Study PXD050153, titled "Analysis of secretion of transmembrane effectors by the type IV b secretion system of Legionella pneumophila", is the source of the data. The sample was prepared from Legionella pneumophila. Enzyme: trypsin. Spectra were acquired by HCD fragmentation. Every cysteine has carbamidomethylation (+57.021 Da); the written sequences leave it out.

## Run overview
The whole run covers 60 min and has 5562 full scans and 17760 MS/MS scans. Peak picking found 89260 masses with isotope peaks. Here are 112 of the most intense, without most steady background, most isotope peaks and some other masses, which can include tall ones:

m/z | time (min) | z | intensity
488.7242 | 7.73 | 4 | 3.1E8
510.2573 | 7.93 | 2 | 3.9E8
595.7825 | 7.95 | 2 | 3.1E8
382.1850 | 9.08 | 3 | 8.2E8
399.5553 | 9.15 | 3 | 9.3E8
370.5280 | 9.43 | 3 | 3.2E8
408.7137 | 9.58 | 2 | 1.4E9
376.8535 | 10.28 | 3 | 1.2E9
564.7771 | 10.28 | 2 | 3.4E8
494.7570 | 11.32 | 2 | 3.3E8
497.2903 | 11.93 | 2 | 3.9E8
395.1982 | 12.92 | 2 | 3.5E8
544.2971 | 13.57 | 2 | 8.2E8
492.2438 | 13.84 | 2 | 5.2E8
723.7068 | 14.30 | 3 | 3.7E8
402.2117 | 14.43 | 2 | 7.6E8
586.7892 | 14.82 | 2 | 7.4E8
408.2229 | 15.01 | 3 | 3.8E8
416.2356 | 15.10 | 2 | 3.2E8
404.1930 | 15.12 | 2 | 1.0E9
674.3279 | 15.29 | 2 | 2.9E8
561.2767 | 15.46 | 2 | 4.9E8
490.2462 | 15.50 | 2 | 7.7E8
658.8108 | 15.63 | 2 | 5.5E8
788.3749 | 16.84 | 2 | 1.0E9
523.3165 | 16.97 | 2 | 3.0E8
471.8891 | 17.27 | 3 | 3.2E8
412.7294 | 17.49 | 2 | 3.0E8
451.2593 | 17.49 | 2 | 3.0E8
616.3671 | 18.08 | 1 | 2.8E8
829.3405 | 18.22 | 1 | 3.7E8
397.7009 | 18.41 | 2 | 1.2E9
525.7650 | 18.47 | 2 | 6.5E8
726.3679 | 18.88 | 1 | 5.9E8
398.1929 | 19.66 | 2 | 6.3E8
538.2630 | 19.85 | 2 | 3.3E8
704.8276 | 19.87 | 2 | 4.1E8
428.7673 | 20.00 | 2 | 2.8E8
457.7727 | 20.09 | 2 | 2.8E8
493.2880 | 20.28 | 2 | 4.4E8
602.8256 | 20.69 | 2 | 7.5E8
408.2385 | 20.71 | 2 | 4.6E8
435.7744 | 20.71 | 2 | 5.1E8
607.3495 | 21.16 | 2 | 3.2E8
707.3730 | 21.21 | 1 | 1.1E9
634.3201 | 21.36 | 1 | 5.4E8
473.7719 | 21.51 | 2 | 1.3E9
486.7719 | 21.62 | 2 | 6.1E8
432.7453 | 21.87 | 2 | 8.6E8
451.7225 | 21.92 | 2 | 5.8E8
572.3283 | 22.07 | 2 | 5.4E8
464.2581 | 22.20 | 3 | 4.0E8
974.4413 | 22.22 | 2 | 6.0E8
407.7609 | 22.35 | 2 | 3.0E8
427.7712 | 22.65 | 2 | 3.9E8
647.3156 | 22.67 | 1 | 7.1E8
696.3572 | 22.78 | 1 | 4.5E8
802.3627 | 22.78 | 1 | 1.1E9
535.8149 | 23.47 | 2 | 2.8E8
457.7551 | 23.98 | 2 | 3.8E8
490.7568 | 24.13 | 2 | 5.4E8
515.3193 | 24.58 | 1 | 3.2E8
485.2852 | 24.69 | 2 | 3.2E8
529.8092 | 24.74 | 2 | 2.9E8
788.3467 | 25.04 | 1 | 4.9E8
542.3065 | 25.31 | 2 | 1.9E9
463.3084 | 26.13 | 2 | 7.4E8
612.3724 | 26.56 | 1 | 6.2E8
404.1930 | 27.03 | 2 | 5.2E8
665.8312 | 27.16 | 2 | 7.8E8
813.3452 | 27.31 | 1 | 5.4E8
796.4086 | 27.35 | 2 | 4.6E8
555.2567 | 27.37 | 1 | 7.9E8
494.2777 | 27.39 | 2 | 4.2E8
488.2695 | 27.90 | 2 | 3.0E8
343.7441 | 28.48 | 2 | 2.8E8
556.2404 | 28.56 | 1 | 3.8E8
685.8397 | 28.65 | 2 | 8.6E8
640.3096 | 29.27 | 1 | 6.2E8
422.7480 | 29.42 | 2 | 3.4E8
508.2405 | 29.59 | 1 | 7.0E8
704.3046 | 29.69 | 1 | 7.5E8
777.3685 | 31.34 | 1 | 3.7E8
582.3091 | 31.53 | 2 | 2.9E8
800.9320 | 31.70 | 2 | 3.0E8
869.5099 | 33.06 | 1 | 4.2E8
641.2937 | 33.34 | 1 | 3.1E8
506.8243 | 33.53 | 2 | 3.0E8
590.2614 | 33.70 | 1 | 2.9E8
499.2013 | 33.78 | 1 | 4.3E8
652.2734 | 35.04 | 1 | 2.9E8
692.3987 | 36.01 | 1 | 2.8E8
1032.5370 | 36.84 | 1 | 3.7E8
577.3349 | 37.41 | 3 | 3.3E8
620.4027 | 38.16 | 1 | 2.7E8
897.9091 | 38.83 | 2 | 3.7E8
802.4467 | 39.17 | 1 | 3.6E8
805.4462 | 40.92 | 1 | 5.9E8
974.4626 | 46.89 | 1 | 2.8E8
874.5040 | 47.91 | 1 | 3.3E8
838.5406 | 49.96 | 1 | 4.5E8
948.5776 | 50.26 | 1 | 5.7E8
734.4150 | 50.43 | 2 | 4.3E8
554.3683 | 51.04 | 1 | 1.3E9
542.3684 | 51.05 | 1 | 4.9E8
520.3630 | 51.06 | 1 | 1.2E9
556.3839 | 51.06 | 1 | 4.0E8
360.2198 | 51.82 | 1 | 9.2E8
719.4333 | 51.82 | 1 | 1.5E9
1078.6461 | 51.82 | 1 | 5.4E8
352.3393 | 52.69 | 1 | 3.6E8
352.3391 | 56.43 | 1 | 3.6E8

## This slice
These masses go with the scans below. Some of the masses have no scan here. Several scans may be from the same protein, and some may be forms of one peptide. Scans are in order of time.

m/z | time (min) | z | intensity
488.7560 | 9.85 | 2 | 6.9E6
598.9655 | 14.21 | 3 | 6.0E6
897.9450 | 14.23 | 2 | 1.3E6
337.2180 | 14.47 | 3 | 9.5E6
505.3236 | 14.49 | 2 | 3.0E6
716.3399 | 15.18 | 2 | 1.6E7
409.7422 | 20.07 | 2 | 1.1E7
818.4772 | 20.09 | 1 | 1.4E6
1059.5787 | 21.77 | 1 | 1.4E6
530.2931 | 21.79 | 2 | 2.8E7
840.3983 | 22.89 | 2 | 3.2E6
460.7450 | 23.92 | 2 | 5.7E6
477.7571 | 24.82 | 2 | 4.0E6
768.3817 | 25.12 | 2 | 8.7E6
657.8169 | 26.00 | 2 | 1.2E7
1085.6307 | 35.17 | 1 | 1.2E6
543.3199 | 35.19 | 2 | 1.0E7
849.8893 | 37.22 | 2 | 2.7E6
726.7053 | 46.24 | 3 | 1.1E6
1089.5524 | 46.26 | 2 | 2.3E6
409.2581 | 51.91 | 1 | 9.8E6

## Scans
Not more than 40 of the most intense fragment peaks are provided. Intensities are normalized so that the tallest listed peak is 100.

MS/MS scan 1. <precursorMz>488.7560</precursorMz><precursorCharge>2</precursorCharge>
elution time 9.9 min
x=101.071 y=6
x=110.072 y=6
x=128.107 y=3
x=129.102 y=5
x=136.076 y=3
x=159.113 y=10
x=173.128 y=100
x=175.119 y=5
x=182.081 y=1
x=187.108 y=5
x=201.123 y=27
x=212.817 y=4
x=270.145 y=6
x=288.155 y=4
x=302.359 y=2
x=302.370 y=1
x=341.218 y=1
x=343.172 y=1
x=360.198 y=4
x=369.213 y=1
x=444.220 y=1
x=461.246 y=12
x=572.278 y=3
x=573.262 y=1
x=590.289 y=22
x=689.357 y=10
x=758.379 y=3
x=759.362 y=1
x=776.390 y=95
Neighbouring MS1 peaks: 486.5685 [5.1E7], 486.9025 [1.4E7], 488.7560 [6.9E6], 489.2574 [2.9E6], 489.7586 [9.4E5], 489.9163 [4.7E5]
Assignments: 175.119 [y1]; 360.198 [y3]; 461.246 [y4]; 590.289 [y5]; 689.357 [y6]; 776.390 [y7]; 201.123 [b2]; 288.155 [b3]; 343.172 [y3-NH3]; 444.220 [y4-NH3]; 572.278 [y5-H2O]; 573.262 [y5-NH3]; 758.379 [y7-H2O]; 759.362 [y7-NH3]; 270.145 [b3-H2O]; 369.213 [b4-H2O]; 173.128 [a2]; 159.113 [VS-CO internal]; 187.108 [VS internal]; 101.071 [Q immonium]
Top candidate: TVSVETGQR, probability 0.99
Protein: Tol-Pal system protein TolB (tolB, Q5ZV69)

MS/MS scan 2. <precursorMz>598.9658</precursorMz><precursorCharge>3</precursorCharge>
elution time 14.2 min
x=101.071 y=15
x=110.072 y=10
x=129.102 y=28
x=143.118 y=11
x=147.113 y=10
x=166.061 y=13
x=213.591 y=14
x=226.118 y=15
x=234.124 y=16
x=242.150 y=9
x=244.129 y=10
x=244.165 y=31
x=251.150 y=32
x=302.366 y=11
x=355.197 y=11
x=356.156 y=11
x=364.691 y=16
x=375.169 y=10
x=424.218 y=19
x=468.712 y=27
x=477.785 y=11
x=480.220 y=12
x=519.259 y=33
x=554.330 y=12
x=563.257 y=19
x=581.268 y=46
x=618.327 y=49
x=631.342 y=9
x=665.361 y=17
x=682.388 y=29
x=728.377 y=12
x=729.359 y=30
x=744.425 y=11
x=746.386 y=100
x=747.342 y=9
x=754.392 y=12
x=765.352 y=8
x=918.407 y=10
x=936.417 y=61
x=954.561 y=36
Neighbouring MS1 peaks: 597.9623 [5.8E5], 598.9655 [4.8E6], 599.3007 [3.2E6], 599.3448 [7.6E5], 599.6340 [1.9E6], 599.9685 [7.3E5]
Assignments: 147.113 [y1]; 244.165 [y2]; 519.259 [y4]; 618.327 [y5]; 746.386 [y6]; 251.150 [b2]; 480.220 [b4]; 581.268 [b5]; 765.352 [b7]; 936.417 [b9]; 468.712 [b9^2]; 129.102 [y1-H2O]; 355.197 [y3-NH3]; 554.330 [y5-CH4SO]; 682.388 [y6-CH4SO]; 729.359 [y6-NH3]; 563.257 [b5-H2O]; 747.342 [b7-H2O]; 918.407 [b9-H2O]; 226.118 [QP internal]; 242.150 [IQ internal]; 356.156 [PSNG internal]; 375.169 [QVM(ox) internal]; 101.071 [Q immonium]; 110.072 [H immonium]
Top candidate: IHNDTPSNGIQVM(ox)QPK, probability 0.99
Protein: Peptidoglycan D,D-transpeptidase FtsI (ftsI_1, A0A129GGN6)

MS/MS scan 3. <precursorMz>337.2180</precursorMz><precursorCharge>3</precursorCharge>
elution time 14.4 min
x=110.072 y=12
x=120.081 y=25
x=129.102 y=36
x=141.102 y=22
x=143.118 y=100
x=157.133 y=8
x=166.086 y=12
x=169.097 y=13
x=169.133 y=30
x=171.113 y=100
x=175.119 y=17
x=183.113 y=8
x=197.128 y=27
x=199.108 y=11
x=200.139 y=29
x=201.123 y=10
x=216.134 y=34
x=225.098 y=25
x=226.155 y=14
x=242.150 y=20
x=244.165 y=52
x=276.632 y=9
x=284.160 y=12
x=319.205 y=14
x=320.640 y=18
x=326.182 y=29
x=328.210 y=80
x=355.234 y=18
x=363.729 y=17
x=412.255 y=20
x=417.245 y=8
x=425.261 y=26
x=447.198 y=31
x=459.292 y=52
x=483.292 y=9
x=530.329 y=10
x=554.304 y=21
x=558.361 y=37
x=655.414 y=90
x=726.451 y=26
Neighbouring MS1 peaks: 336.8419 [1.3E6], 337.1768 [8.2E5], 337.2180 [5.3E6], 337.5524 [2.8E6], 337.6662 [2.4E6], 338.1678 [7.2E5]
Assignments: 244.165 [y2]; 459.292 [y4]; 558.361 [y5]; 655.414 [y6]; 328.210 [y6^2]; 726.451 [y7]; 363.729 [y7^2]; 171.113 [b2]; 355.234 [b4]; 129.102 [y1-H2O]; 226.155 [y2-H2O]; 319.205 [y6-H2O^2]; 143.118 [a2]; 141.102 [AP-CO internal]; 169.097 [AP internal]; 169.133 [PV-CO internal]; 197.128 [PV internal]; 216.134 [SK internal]; 242.150 [GIA internal]; 284.160 [PVS internal]; 412.255 [PVSK internal]
Top candidate: IGIAPVSKPK, probability 0.99
Protein: Peptidoglycan D,D-transpeptidase FtsI (ftsI_1, A0A129GGN6)

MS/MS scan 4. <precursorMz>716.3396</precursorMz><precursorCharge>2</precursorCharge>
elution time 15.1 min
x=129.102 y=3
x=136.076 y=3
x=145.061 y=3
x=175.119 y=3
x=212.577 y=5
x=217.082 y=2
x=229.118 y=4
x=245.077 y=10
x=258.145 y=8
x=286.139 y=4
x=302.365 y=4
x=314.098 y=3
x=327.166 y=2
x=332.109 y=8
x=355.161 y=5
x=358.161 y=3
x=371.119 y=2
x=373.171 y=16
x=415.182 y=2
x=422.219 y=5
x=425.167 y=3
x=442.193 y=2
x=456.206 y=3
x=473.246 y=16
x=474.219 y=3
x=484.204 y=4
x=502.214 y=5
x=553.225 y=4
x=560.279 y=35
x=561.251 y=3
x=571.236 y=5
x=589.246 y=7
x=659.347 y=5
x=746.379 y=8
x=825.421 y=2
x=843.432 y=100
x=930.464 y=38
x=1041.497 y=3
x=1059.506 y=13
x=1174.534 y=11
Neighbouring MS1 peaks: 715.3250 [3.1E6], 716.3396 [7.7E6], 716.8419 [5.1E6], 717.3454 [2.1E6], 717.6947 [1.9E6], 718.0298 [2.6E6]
Assignments: 175.119 [y1]; 473.246 [y4]; 560.279 [y5]; 659.347 [y6]; 746.379 [y7]; 843.432 [y8]; 422.219 [y8^2]; 930.464 [y9]; 1059.506 [y10]; 1174.534 [y11]; 145.061 [b2]; 258.145 [b3]; 373.171 [b4]; 502.214 [b5]; 589.246 [b6]; 825.421 [y8-H2O]; 1041.497 [y10-H2O]; 355.161 [b4-H2O]; 484.204 [b5-H2O]; 571.236 [b6-H2O]; 474.219 [a5]; 561.251 [a6]; 217.082 [ES internal]; 229.118 [LD internal]; 245.077 [DE internal]; 286.139 [GLD internal]; 314.098 [DES-H2O internal]; 332.109 [DES internal]; 358.161 [LDE internal]; 415.182 [GLDE internal]
Top candidate: SGLDESPSVSPNSR, probability 0.99
Protein: Tol-Pal system protein TolB (tolB, Q5ZV69)

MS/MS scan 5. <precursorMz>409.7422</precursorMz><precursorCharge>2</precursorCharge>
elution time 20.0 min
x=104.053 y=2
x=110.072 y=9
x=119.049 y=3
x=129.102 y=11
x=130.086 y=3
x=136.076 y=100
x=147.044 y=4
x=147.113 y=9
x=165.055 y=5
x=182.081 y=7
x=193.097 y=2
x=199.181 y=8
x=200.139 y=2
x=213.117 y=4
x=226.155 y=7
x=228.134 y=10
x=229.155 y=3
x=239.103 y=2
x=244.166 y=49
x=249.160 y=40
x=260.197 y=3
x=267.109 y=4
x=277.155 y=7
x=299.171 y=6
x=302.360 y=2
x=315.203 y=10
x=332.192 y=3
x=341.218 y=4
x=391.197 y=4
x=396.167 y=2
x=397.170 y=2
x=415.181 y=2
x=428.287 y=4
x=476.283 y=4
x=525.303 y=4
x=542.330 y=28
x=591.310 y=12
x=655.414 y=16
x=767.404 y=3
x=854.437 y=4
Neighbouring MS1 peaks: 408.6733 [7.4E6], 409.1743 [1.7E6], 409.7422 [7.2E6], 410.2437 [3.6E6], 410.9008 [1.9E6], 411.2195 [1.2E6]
Assignments: 147.113 [y1]; 244.166 [y2]; 315.203 [y3]; 428.287 [y4]; 542.330 [y5]; 655.414 [y6]; 277.155 [b2]; 391.197 [b3]; 129.102 [y1-H2O]; 130.086 [y1-NH3]; 226.155 [y2-H2O]; 525.303 [y5-NH3]; 249.160 [a2]; 200.139 [LN-CO internal]; 228.134 [LN internal]; 299.171 [NLA internal]; 341.218 [LNL internal]; 136.076 [Y immonium]
Top candidate: YLNLAPK, probability 0.99
Protein: Peptidoglycan D,D-transpeptidase FtsI (ftsI_1, A0A129GGN6)

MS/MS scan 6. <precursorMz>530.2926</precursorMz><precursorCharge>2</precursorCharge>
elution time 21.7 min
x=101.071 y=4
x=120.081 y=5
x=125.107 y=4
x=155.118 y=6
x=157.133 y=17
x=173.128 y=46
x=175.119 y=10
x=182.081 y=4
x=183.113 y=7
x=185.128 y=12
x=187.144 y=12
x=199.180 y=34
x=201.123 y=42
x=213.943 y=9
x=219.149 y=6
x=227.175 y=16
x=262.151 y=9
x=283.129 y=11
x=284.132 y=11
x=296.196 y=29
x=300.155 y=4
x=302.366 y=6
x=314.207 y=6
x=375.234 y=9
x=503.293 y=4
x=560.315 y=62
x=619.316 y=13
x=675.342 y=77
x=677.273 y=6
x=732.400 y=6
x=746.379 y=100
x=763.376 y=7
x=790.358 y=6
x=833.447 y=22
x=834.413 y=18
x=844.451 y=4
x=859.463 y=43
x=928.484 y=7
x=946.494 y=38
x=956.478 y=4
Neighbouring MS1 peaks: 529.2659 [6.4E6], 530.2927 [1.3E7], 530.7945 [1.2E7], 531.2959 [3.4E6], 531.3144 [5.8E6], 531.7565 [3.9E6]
Assignments: 175.119 [y1]; 262.151 [y2]; 375.234 [y3]; 503.293 [y4]; 560.315 [y5]; 675.342 [y6]; 746.379 [y7]; 859.463 [y8]; 946.494 [y9]; 201.123 [b2]; 314.207 [b3]; 928.484 [y9-H2O]; 183.113 [b2-H2O]; 296.196 [b3-H2O]; 173.128 [a2]; 157.133 [LA-CO internal]; 185.128 [LA internal]; 300.155 [LAD internal]; 101.071 [Q immonium]
Top candidate: LSLADGQISR, probability 0.99
Protein: Tol-Pal system protein TolB (tolB, Q5ZV69)

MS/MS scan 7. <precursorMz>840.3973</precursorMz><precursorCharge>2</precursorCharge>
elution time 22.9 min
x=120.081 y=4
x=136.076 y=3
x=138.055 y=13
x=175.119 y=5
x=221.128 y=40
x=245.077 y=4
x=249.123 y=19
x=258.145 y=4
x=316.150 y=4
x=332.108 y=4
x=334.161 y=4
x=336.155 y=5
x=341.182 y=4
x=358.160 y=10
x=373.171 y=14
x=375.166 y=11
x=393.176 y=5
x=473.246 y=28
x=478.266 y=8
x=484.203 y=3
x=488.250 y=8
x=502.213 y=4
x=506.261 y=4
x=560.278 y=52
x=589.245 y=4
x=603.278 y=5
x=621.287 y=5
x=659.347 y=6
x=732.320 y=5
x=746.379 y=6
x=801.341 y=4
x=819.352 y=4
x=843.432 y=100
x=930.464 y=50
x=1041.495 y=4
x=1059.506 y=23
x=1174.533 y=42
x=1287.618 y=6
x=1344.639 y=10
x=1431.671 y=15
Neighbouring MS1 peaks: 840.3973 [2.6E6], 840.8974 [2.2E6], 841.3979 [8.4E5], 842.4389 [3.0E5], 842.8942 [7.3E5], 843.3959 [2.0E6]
Relative to scan 4, this peptide measures about 248.12 Da heavier. The peaks in common include scan 4's y4, y5, y6, y7, y8, y9, y10 and y11. Moved by the same mass: that scan's b2 to 393.176 (b4 here), b3 to 506.261 (b5 here), b4 to 621.287 (b6 here).
Assignments: 175.119 [y1]; 473.246 [y4]; 560.278 [y5]; 659.347 [y6]; 746.379 [y7]; 843.432 [y8]; 930.464 [y9]; 1059.506 [y10]; 1174.533 [y11]; 1287.618 [y12]; 1344.639 [y13]; 1431.671 [y14]; 249.123 [b2]; 336.155 [b3]; 393.176 [b4]; 506.261 [b5]; 621.287 [b6]; 1041.495 [y10-H2O]; 375.166 [b4-H2O]; 488.250 [b5-H2O]; 603.278 [b6-H2O]; 732.320 [b7-H2O]; 819.352 [b8-H2O]; 221.128 [a2]; 478.266 [a5]; 245.077 [DE internal]; 258.145 [SGL internal]; 332.108 [DES internal]; 358.160 [LDE internal]; 373.171 [SGLD internal]; 120.081 [F immonium]
Top candidate: TFSGLDESPSVSPNSR, probability 0.99
Protein: Tol-Pal system protein TolB (tolB, Q5ZV69)

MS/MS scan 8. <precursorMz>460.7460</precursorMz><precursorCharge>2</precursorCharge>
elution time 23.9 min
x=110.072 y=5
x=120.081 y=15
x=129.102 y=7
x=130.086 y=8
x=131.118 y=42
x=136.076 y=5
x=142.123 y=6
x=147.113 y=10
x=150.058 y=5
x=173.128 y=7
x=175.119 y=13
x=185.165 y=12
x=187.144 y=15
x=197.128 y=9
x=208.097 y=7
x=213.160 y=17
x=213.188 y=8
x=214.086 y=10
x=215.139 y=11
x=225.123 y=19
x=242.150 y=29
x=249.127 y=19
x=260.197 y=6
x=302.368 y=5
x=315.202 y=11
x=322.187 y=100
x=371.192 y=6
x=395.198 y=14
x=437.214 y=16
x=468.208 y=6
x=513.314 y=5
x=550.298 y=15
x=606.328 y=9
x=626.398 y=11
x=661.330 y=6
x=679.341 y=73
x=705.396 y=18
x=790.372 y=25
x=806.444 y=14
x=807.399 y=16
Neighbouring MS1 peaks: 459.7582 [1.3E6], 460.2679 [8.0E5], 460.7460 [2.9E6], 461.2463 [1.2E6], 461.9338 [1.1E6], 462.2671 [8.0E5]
Assignments: 175.119 [y1]; 322.187 [y2]; 550.298 [y4]; 679.341 [y5]; 242.150 [b2]; 371.192 [b3]; 661.330 [y5-H2O]; 225.123 [b2-NH3]; 468.208 [b4-H2O]; 120.081 [F immonium]
Top candidate: QLEDLFR, probability 0.35; or LQEDLFR, probability 0.05
Protein: Nucleotide-binding protein lpg1167 (lpg1167, Q5ZWB8) (or a close relative), if the peptide is right

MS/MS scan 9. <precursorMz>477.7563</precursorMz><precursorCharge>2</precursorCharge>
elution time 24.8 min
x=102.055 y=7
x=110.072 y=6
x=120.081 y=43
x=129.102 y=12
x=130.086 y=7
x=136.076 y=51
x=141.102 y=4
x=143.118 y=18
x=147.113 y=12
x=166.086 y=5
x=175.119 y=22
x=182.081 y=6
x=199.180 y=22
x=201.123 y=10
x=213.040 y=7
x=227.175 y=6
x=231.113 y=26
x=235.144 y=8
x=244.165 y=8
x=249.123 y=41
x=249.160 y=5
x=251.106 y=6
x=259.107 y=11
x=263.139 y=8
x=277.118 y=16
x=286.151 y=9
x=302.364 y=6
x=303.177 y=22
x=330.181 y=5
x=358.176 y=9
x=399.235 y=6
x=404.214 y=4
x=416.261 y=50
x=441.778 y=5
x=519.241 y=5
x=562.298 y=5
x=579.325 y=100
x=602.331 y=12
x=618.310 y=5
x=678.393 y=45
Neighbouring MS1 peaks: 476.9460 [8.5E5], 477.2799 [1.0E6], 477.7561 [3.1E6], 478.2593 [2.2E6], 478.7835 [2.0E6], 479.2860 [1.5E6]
Assignments: 175.119 [y1]; 303.177 [y2]; 416.261 [y3]; 579.325 [y4]; 678.393 [y5]; 277.118 [b2]; 286.151 [y2-NH3]; 399.235 [y3-NH3]; 562.298 [y4-NH3]; 259.107 [b2-H2O]; 358.176 [b3-H2O]; 102.055 [a1]; 249.123 [a2]; 235.144 [VY-CO internal]; 263.139 [VY internal]; 120.081 [F immonium]; 136.076 [Y immonium]
Top candidate: EFVYLQR, probability 0.99
Protein: Peptidoglycan D,D-transpeptidase FtsI (ftsI_1, A0A129GGN6)

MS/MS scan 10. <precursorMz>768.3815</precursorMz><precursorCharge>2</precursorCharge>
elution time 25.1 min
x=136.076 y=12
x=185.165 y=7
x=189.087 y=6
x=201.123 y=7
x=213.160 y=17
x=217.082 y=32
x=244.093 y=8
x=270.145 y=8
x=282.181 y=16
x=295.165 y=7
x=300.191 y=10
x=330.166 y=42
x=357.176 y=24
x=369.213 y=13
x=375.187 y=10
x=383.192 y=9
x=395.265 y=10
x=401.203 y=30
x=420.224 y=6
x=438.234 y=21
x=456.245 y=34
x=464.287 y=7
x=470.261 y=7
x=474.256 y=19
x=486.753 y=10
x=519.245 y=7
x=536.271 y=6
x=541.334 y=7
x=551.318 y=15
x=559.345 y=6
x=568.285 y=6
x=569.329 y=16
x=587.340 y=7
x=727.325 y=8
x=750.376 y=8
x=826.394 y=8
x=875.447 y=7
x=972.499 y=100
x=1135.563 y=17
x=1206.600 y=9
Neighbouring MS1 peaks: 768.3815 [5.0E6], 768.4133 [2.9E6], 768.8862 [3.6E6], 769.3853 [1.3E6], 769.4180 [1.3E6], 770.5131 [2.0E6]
Assignments: 875.447 [y9]; 972.499 [y10]; 486.753 [y10^2]; 1135.563 [y11]; 568.285 [y11^2]; 1206.600 [y12]; 217.082 [b2]; 330.166 [b3]; 401.203 [b4]; 383.192 [b4-H2O]; 189.087 [a2]; 185.165 [IV-CO internal]; 213.160 [IV internal]; 244.093 [EGG internal]; 357.176 [EGGI internal]; 136.076 [Y immonium]
Top candidate: SELAYPGESEGGIVK, probability 0.90
Protein: Peptidoglycan D,D-transpeptidase FtsI (ftsI_1, A0A129GGN6)

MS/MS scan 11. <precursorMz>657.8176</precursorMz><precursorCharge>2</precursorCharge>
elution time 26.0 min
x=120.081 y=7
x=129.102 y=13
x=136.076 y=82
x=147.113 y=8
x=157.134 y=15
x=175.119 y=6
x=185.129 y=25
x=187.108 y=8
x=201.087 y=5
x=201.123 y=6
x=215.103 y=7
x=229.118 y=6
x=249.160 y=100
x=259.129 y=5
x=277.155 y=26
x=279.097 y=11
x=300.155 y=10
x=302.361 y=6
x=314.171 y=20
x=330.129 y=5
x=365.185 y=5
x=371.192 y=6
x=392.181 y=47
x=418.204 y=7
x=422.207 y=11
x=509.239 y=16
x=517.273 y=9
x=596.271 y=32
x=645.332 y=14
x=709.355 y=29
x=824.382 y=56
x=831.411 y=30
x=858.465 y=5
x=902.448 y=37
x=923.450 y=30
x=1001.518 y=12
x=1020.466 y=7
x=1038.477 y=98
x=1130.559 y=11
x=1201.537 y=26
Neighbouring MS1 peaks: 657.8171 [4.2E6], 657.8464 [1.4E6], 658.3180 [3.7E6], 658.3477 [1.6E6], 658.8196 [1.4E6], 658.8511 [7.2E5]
Assignments: 147.113 [y1]; 365.185 [y3]; 422.207 [y4]; 509.239 [y5]; 596.271 [y6]; 709.355 [y7]; 824.382 [y8]; 923.450 [y9]; 1038.477 [y10]; 1201.537 [y11]; 277.155 [b2]; 392.181 [b3]; 129.102 [y1-H2O]; 1020.466 [y10-H2O]; 249.160 [a2]; 187.108 [DV-CO internal]; 201.123 [LS internal]; 215.103 [DV internal]; 229.118 [DL internal]; 279.097 [YD internal]; 330.129 [DVD internal]; 136.076 [Y immonium]
Top candidate: IYDVDLSSGSMK, probability 0.99
Protein: Tol-Pal system protein TolB (tolB, Q5ZV69)

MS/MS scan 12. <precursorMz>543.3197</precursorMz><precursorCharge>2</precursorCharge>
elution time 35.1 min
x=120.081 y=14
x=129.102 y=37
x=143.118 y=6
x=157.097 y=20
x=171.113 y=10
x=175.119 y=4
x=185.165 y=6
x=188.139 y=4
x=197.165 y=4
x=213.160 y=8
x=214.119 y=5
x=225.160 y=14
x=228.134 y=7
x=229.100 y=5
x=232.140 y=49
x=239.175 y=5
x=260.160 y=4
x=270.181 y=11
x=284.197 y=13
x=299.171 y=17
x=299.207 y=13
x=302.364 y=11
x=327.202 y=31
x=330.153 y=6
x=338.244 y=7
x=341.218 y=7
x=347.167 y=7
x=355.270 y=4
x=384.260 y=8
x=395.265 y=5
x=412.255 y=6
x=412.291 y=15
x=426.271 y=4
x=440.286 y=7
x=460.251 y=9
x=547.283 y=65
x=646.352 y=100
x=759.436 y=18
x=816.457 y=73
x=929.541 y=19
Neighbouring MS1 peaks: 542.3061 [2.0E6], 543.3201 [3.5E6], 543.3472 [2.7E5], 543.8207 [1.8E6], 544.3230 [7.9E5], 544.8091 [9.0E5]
Assignments: 175.119 [y1]; 232.140 [y2]; 347.167 [y3]; 460.251 [y4]; 547.283 [y5]; 646.352 [y6]; 759.436 [y7]; 816.457 [y8]; 929.541 [y9]; 157.097 [b2]; 270.181 [b3]; 327.202 [b4]; 440.286 [b5]; 129.102 [a2]; 299.207 [a4]; 412.291 [a5]; 143.118 [LG-CO internal]; 171.113 [LG internal]; 185.165 [VL-CO internal]; 213.160 [VL internal]; 284.197 [LGI internal]
Top candidate: GVLGIVSIDGR, probability 0.99
Protein: Tol-Pal system protein TolB (tolB, Q5ZV69)

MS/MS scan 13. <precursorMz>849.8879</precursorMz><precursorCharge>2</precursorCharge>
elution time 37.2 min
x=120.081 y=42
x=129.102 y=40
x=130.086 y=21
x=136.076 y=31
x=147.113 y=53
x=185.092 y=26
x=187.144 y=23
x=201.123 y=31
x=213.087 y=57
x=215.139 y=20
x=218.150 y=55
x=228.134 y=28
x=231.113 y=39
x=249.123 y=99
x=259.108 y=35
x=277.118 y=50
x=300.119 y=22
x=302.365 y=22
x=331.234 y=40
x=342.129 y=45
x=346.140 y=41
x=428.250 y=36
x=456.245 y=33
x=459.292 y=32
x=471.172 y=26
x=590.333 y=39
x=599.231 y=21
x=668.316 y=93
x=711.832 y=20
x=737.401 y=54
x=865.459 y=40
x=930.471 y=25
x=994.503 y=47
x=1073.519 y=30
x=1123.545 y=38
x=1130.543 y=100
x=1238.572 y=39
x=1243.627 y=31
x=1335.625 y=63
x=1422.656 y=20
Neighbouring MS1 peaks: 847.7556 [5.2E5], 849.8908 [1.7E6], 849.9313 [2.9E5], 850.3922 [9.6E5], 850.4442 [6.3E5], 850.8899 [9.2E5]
Assignments: 147.113 [y1]; 218.150 [y2]; 331.234 [y3]; 459.292 [y4]; 590.333 [y5]; 737.401 [y6]; 865.459 [y7]; 994.503 [y8]; 1123.545 [y9]; 1238.572 [y10]; 1335.625 [y11]; 668.316 [y11^2]; 1422.656 [y12]; 711.832 [y12^2]; 277.118 [b2]; 129.102 [y1-H2O]; 130.086 [y1-NH3]; 201.123 [y2-NH3]; 259.108 [b2-H2O]; 346.140 [b3-H2O]; 249.123 [a2]; 185.092 [SP internal]; 213.087 [PD internal]; 300.119 [SPD internal]; 342.129 [PDE internal]; 471.172 [PDEE internal]; 599.231 [PDEEQ internal]; 120.081 [F immonium]
Top candidate: EFSPDEEQFMQLAK, probability 0.99
Protein: Peptidoglycan D,D-transpeptidase FtsI (ftsI_1, A0A129GGN6)

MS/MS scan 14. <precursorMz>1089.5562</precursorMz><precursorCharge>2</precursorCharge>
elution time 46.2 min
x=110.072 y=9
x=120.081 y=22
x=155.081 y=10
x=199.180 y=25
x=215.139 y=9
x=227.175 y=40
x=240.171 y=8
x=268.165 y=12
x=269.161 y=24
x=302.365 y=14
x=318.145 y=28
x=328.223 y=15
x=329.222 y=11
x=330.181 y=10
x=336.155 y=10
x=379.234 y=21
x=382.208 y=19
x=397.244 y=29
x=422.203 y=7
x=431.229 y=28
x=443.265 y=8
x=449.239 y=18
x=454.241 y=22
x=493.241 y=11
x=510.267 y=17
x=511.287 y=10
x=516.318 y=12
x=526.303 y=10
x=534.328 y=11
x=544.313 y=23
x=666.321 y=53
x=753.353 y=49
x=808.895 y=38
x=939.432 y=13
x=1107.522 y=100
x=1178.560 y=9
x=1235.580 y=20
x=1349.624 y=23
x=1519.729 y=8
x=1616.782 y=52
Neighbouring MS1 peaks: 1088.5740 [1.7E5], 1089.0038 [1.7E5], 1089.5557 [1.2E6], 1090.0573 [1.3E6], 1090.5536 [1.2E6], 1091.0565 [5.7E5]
Assignments: 269.161 [y2]; 454.241 [y4]; 666.321 [y6]; 753.353 [y7]; 939.432 [y8]; 1107.522 [y10]; 1178.560 [y11]; 1235.580 [y12]; 1349.624 [y13]; 1519.729 [y15]; 1616.782 [y16]; 808.895 [y16^2]; 227.175 [b2]; 328.223 [b3]; 397.244 [b4-H2O]; 544.313 [b5-H2O]; 199.180 [a2]; 155.081 [PG internal]; 215.139 [IT internal]; 268.165 [PGI internal]; 318.145 [TSF-H2O internal]; 336.155 [TSF internal]; 382.208 [PGIN internal]; 449.239 [ITSF internal]; 510.267 [PGINGA internal]; 110.072 [H immonium]; 120.081 [F immonium]
Top candidate: LITSFPGINGAPAWSPDGQHL, probability 0.99
Protein: Tol-Pal system protein TolB (tolB, Q5ZV69)

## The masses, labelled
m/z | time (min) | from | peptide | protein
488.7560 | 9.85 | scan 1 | TVSVETGQR | tolB
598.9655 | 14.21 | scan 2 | IHNDTPSNGIQVM(ox)QPK | Peptidoglycan D,D-transpeptidase FtsI (A0A129GGN6)
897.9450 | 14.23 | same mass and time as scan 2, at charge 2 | IHNDTPSNGIQVM(ox)QPK | Peptidoglycan D,D-transpeptidase FtsI (A0A129GGN6)
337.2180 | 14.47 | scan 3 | IGIAPVSKPK | Peptidoglycan D,D-transpeptidase FtsI (A0A129GGN6)
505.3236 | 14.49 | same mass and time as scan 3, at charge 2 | IGIAPVSKPK | Peptidoglycan D,D-transpeptidase FtsI (A0A129GGN6)
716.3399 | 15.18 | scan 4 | SGLDESPSVSPNSR | tolB
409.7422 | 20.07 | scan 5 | YLNLAPK | Peptidoglycan D,D-transpeptidase FtsI (A0A129GGN6)
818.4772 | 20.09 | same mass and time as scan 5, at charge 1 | YLNLAPK | Peptidoglycan D,D-transpeptidase FtsI (A0A129GGN6)
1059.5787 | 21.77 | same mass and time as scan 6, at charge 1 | LSLADGQISR | tolB
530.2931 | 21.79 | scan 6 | LSLADGQISR | tolB
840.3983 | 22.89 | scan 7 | TFSGLDESPSVSPNSR | tolB
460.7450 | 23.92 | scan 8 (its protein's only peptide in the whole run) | QLEDLFR (only a guess) | lpg1167 (or a close relative), if the peptide is right (rests on one peptide)
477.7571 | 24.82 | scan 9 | EFVYLQR | Peptidoglycan D,D-transpeptidase FtsI (A0A129GGN6)
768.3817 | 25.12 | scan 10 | SELAYPGESEGGIVK | Peptidoglycan D,D-transpeptidase FtsI (A0A129GGN6)
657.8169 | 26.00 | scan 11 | IYDVDLSSGSMK | tolB
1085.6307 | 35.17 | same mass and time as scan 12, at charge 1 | GVLGIVSIDGR | tolB
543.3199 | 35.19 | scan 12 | GVLGIVSIDGR | tolB
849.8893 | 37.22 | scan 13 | EFSPDEEQFMQLAK | Peptidoglycan D,D-transpeptidase FtsI (A0A129GGN6)
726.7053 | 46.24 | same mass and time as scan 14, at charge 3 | LITSFPGINGAPAWSPDGQHL | tolB
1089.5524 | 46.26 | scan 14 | LITSFPGINGAPAWSPDGQHL | tolB
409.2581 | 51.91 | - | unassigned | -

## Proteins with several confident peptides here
- Scans 1, 4, 6, 7, 11, 12 and 14: 7 peptides of Tol-Pal system protein TolB (tolB, Q5ZV69). These scans cover residues 216-224, 226-246, 258-269, 305-314, 360-375 and 387-397 of its 419 residues.
- Scans 2, 3, 5, 9, 10 and 13: 6 peptides of Peptidoglycan D,D-transpeptidase FtsI (ftsI_1, A0A129GGN6). These scans cover residues 83-103, 116-122, 373-387, 431-446 and 499-508 of its 553 residues.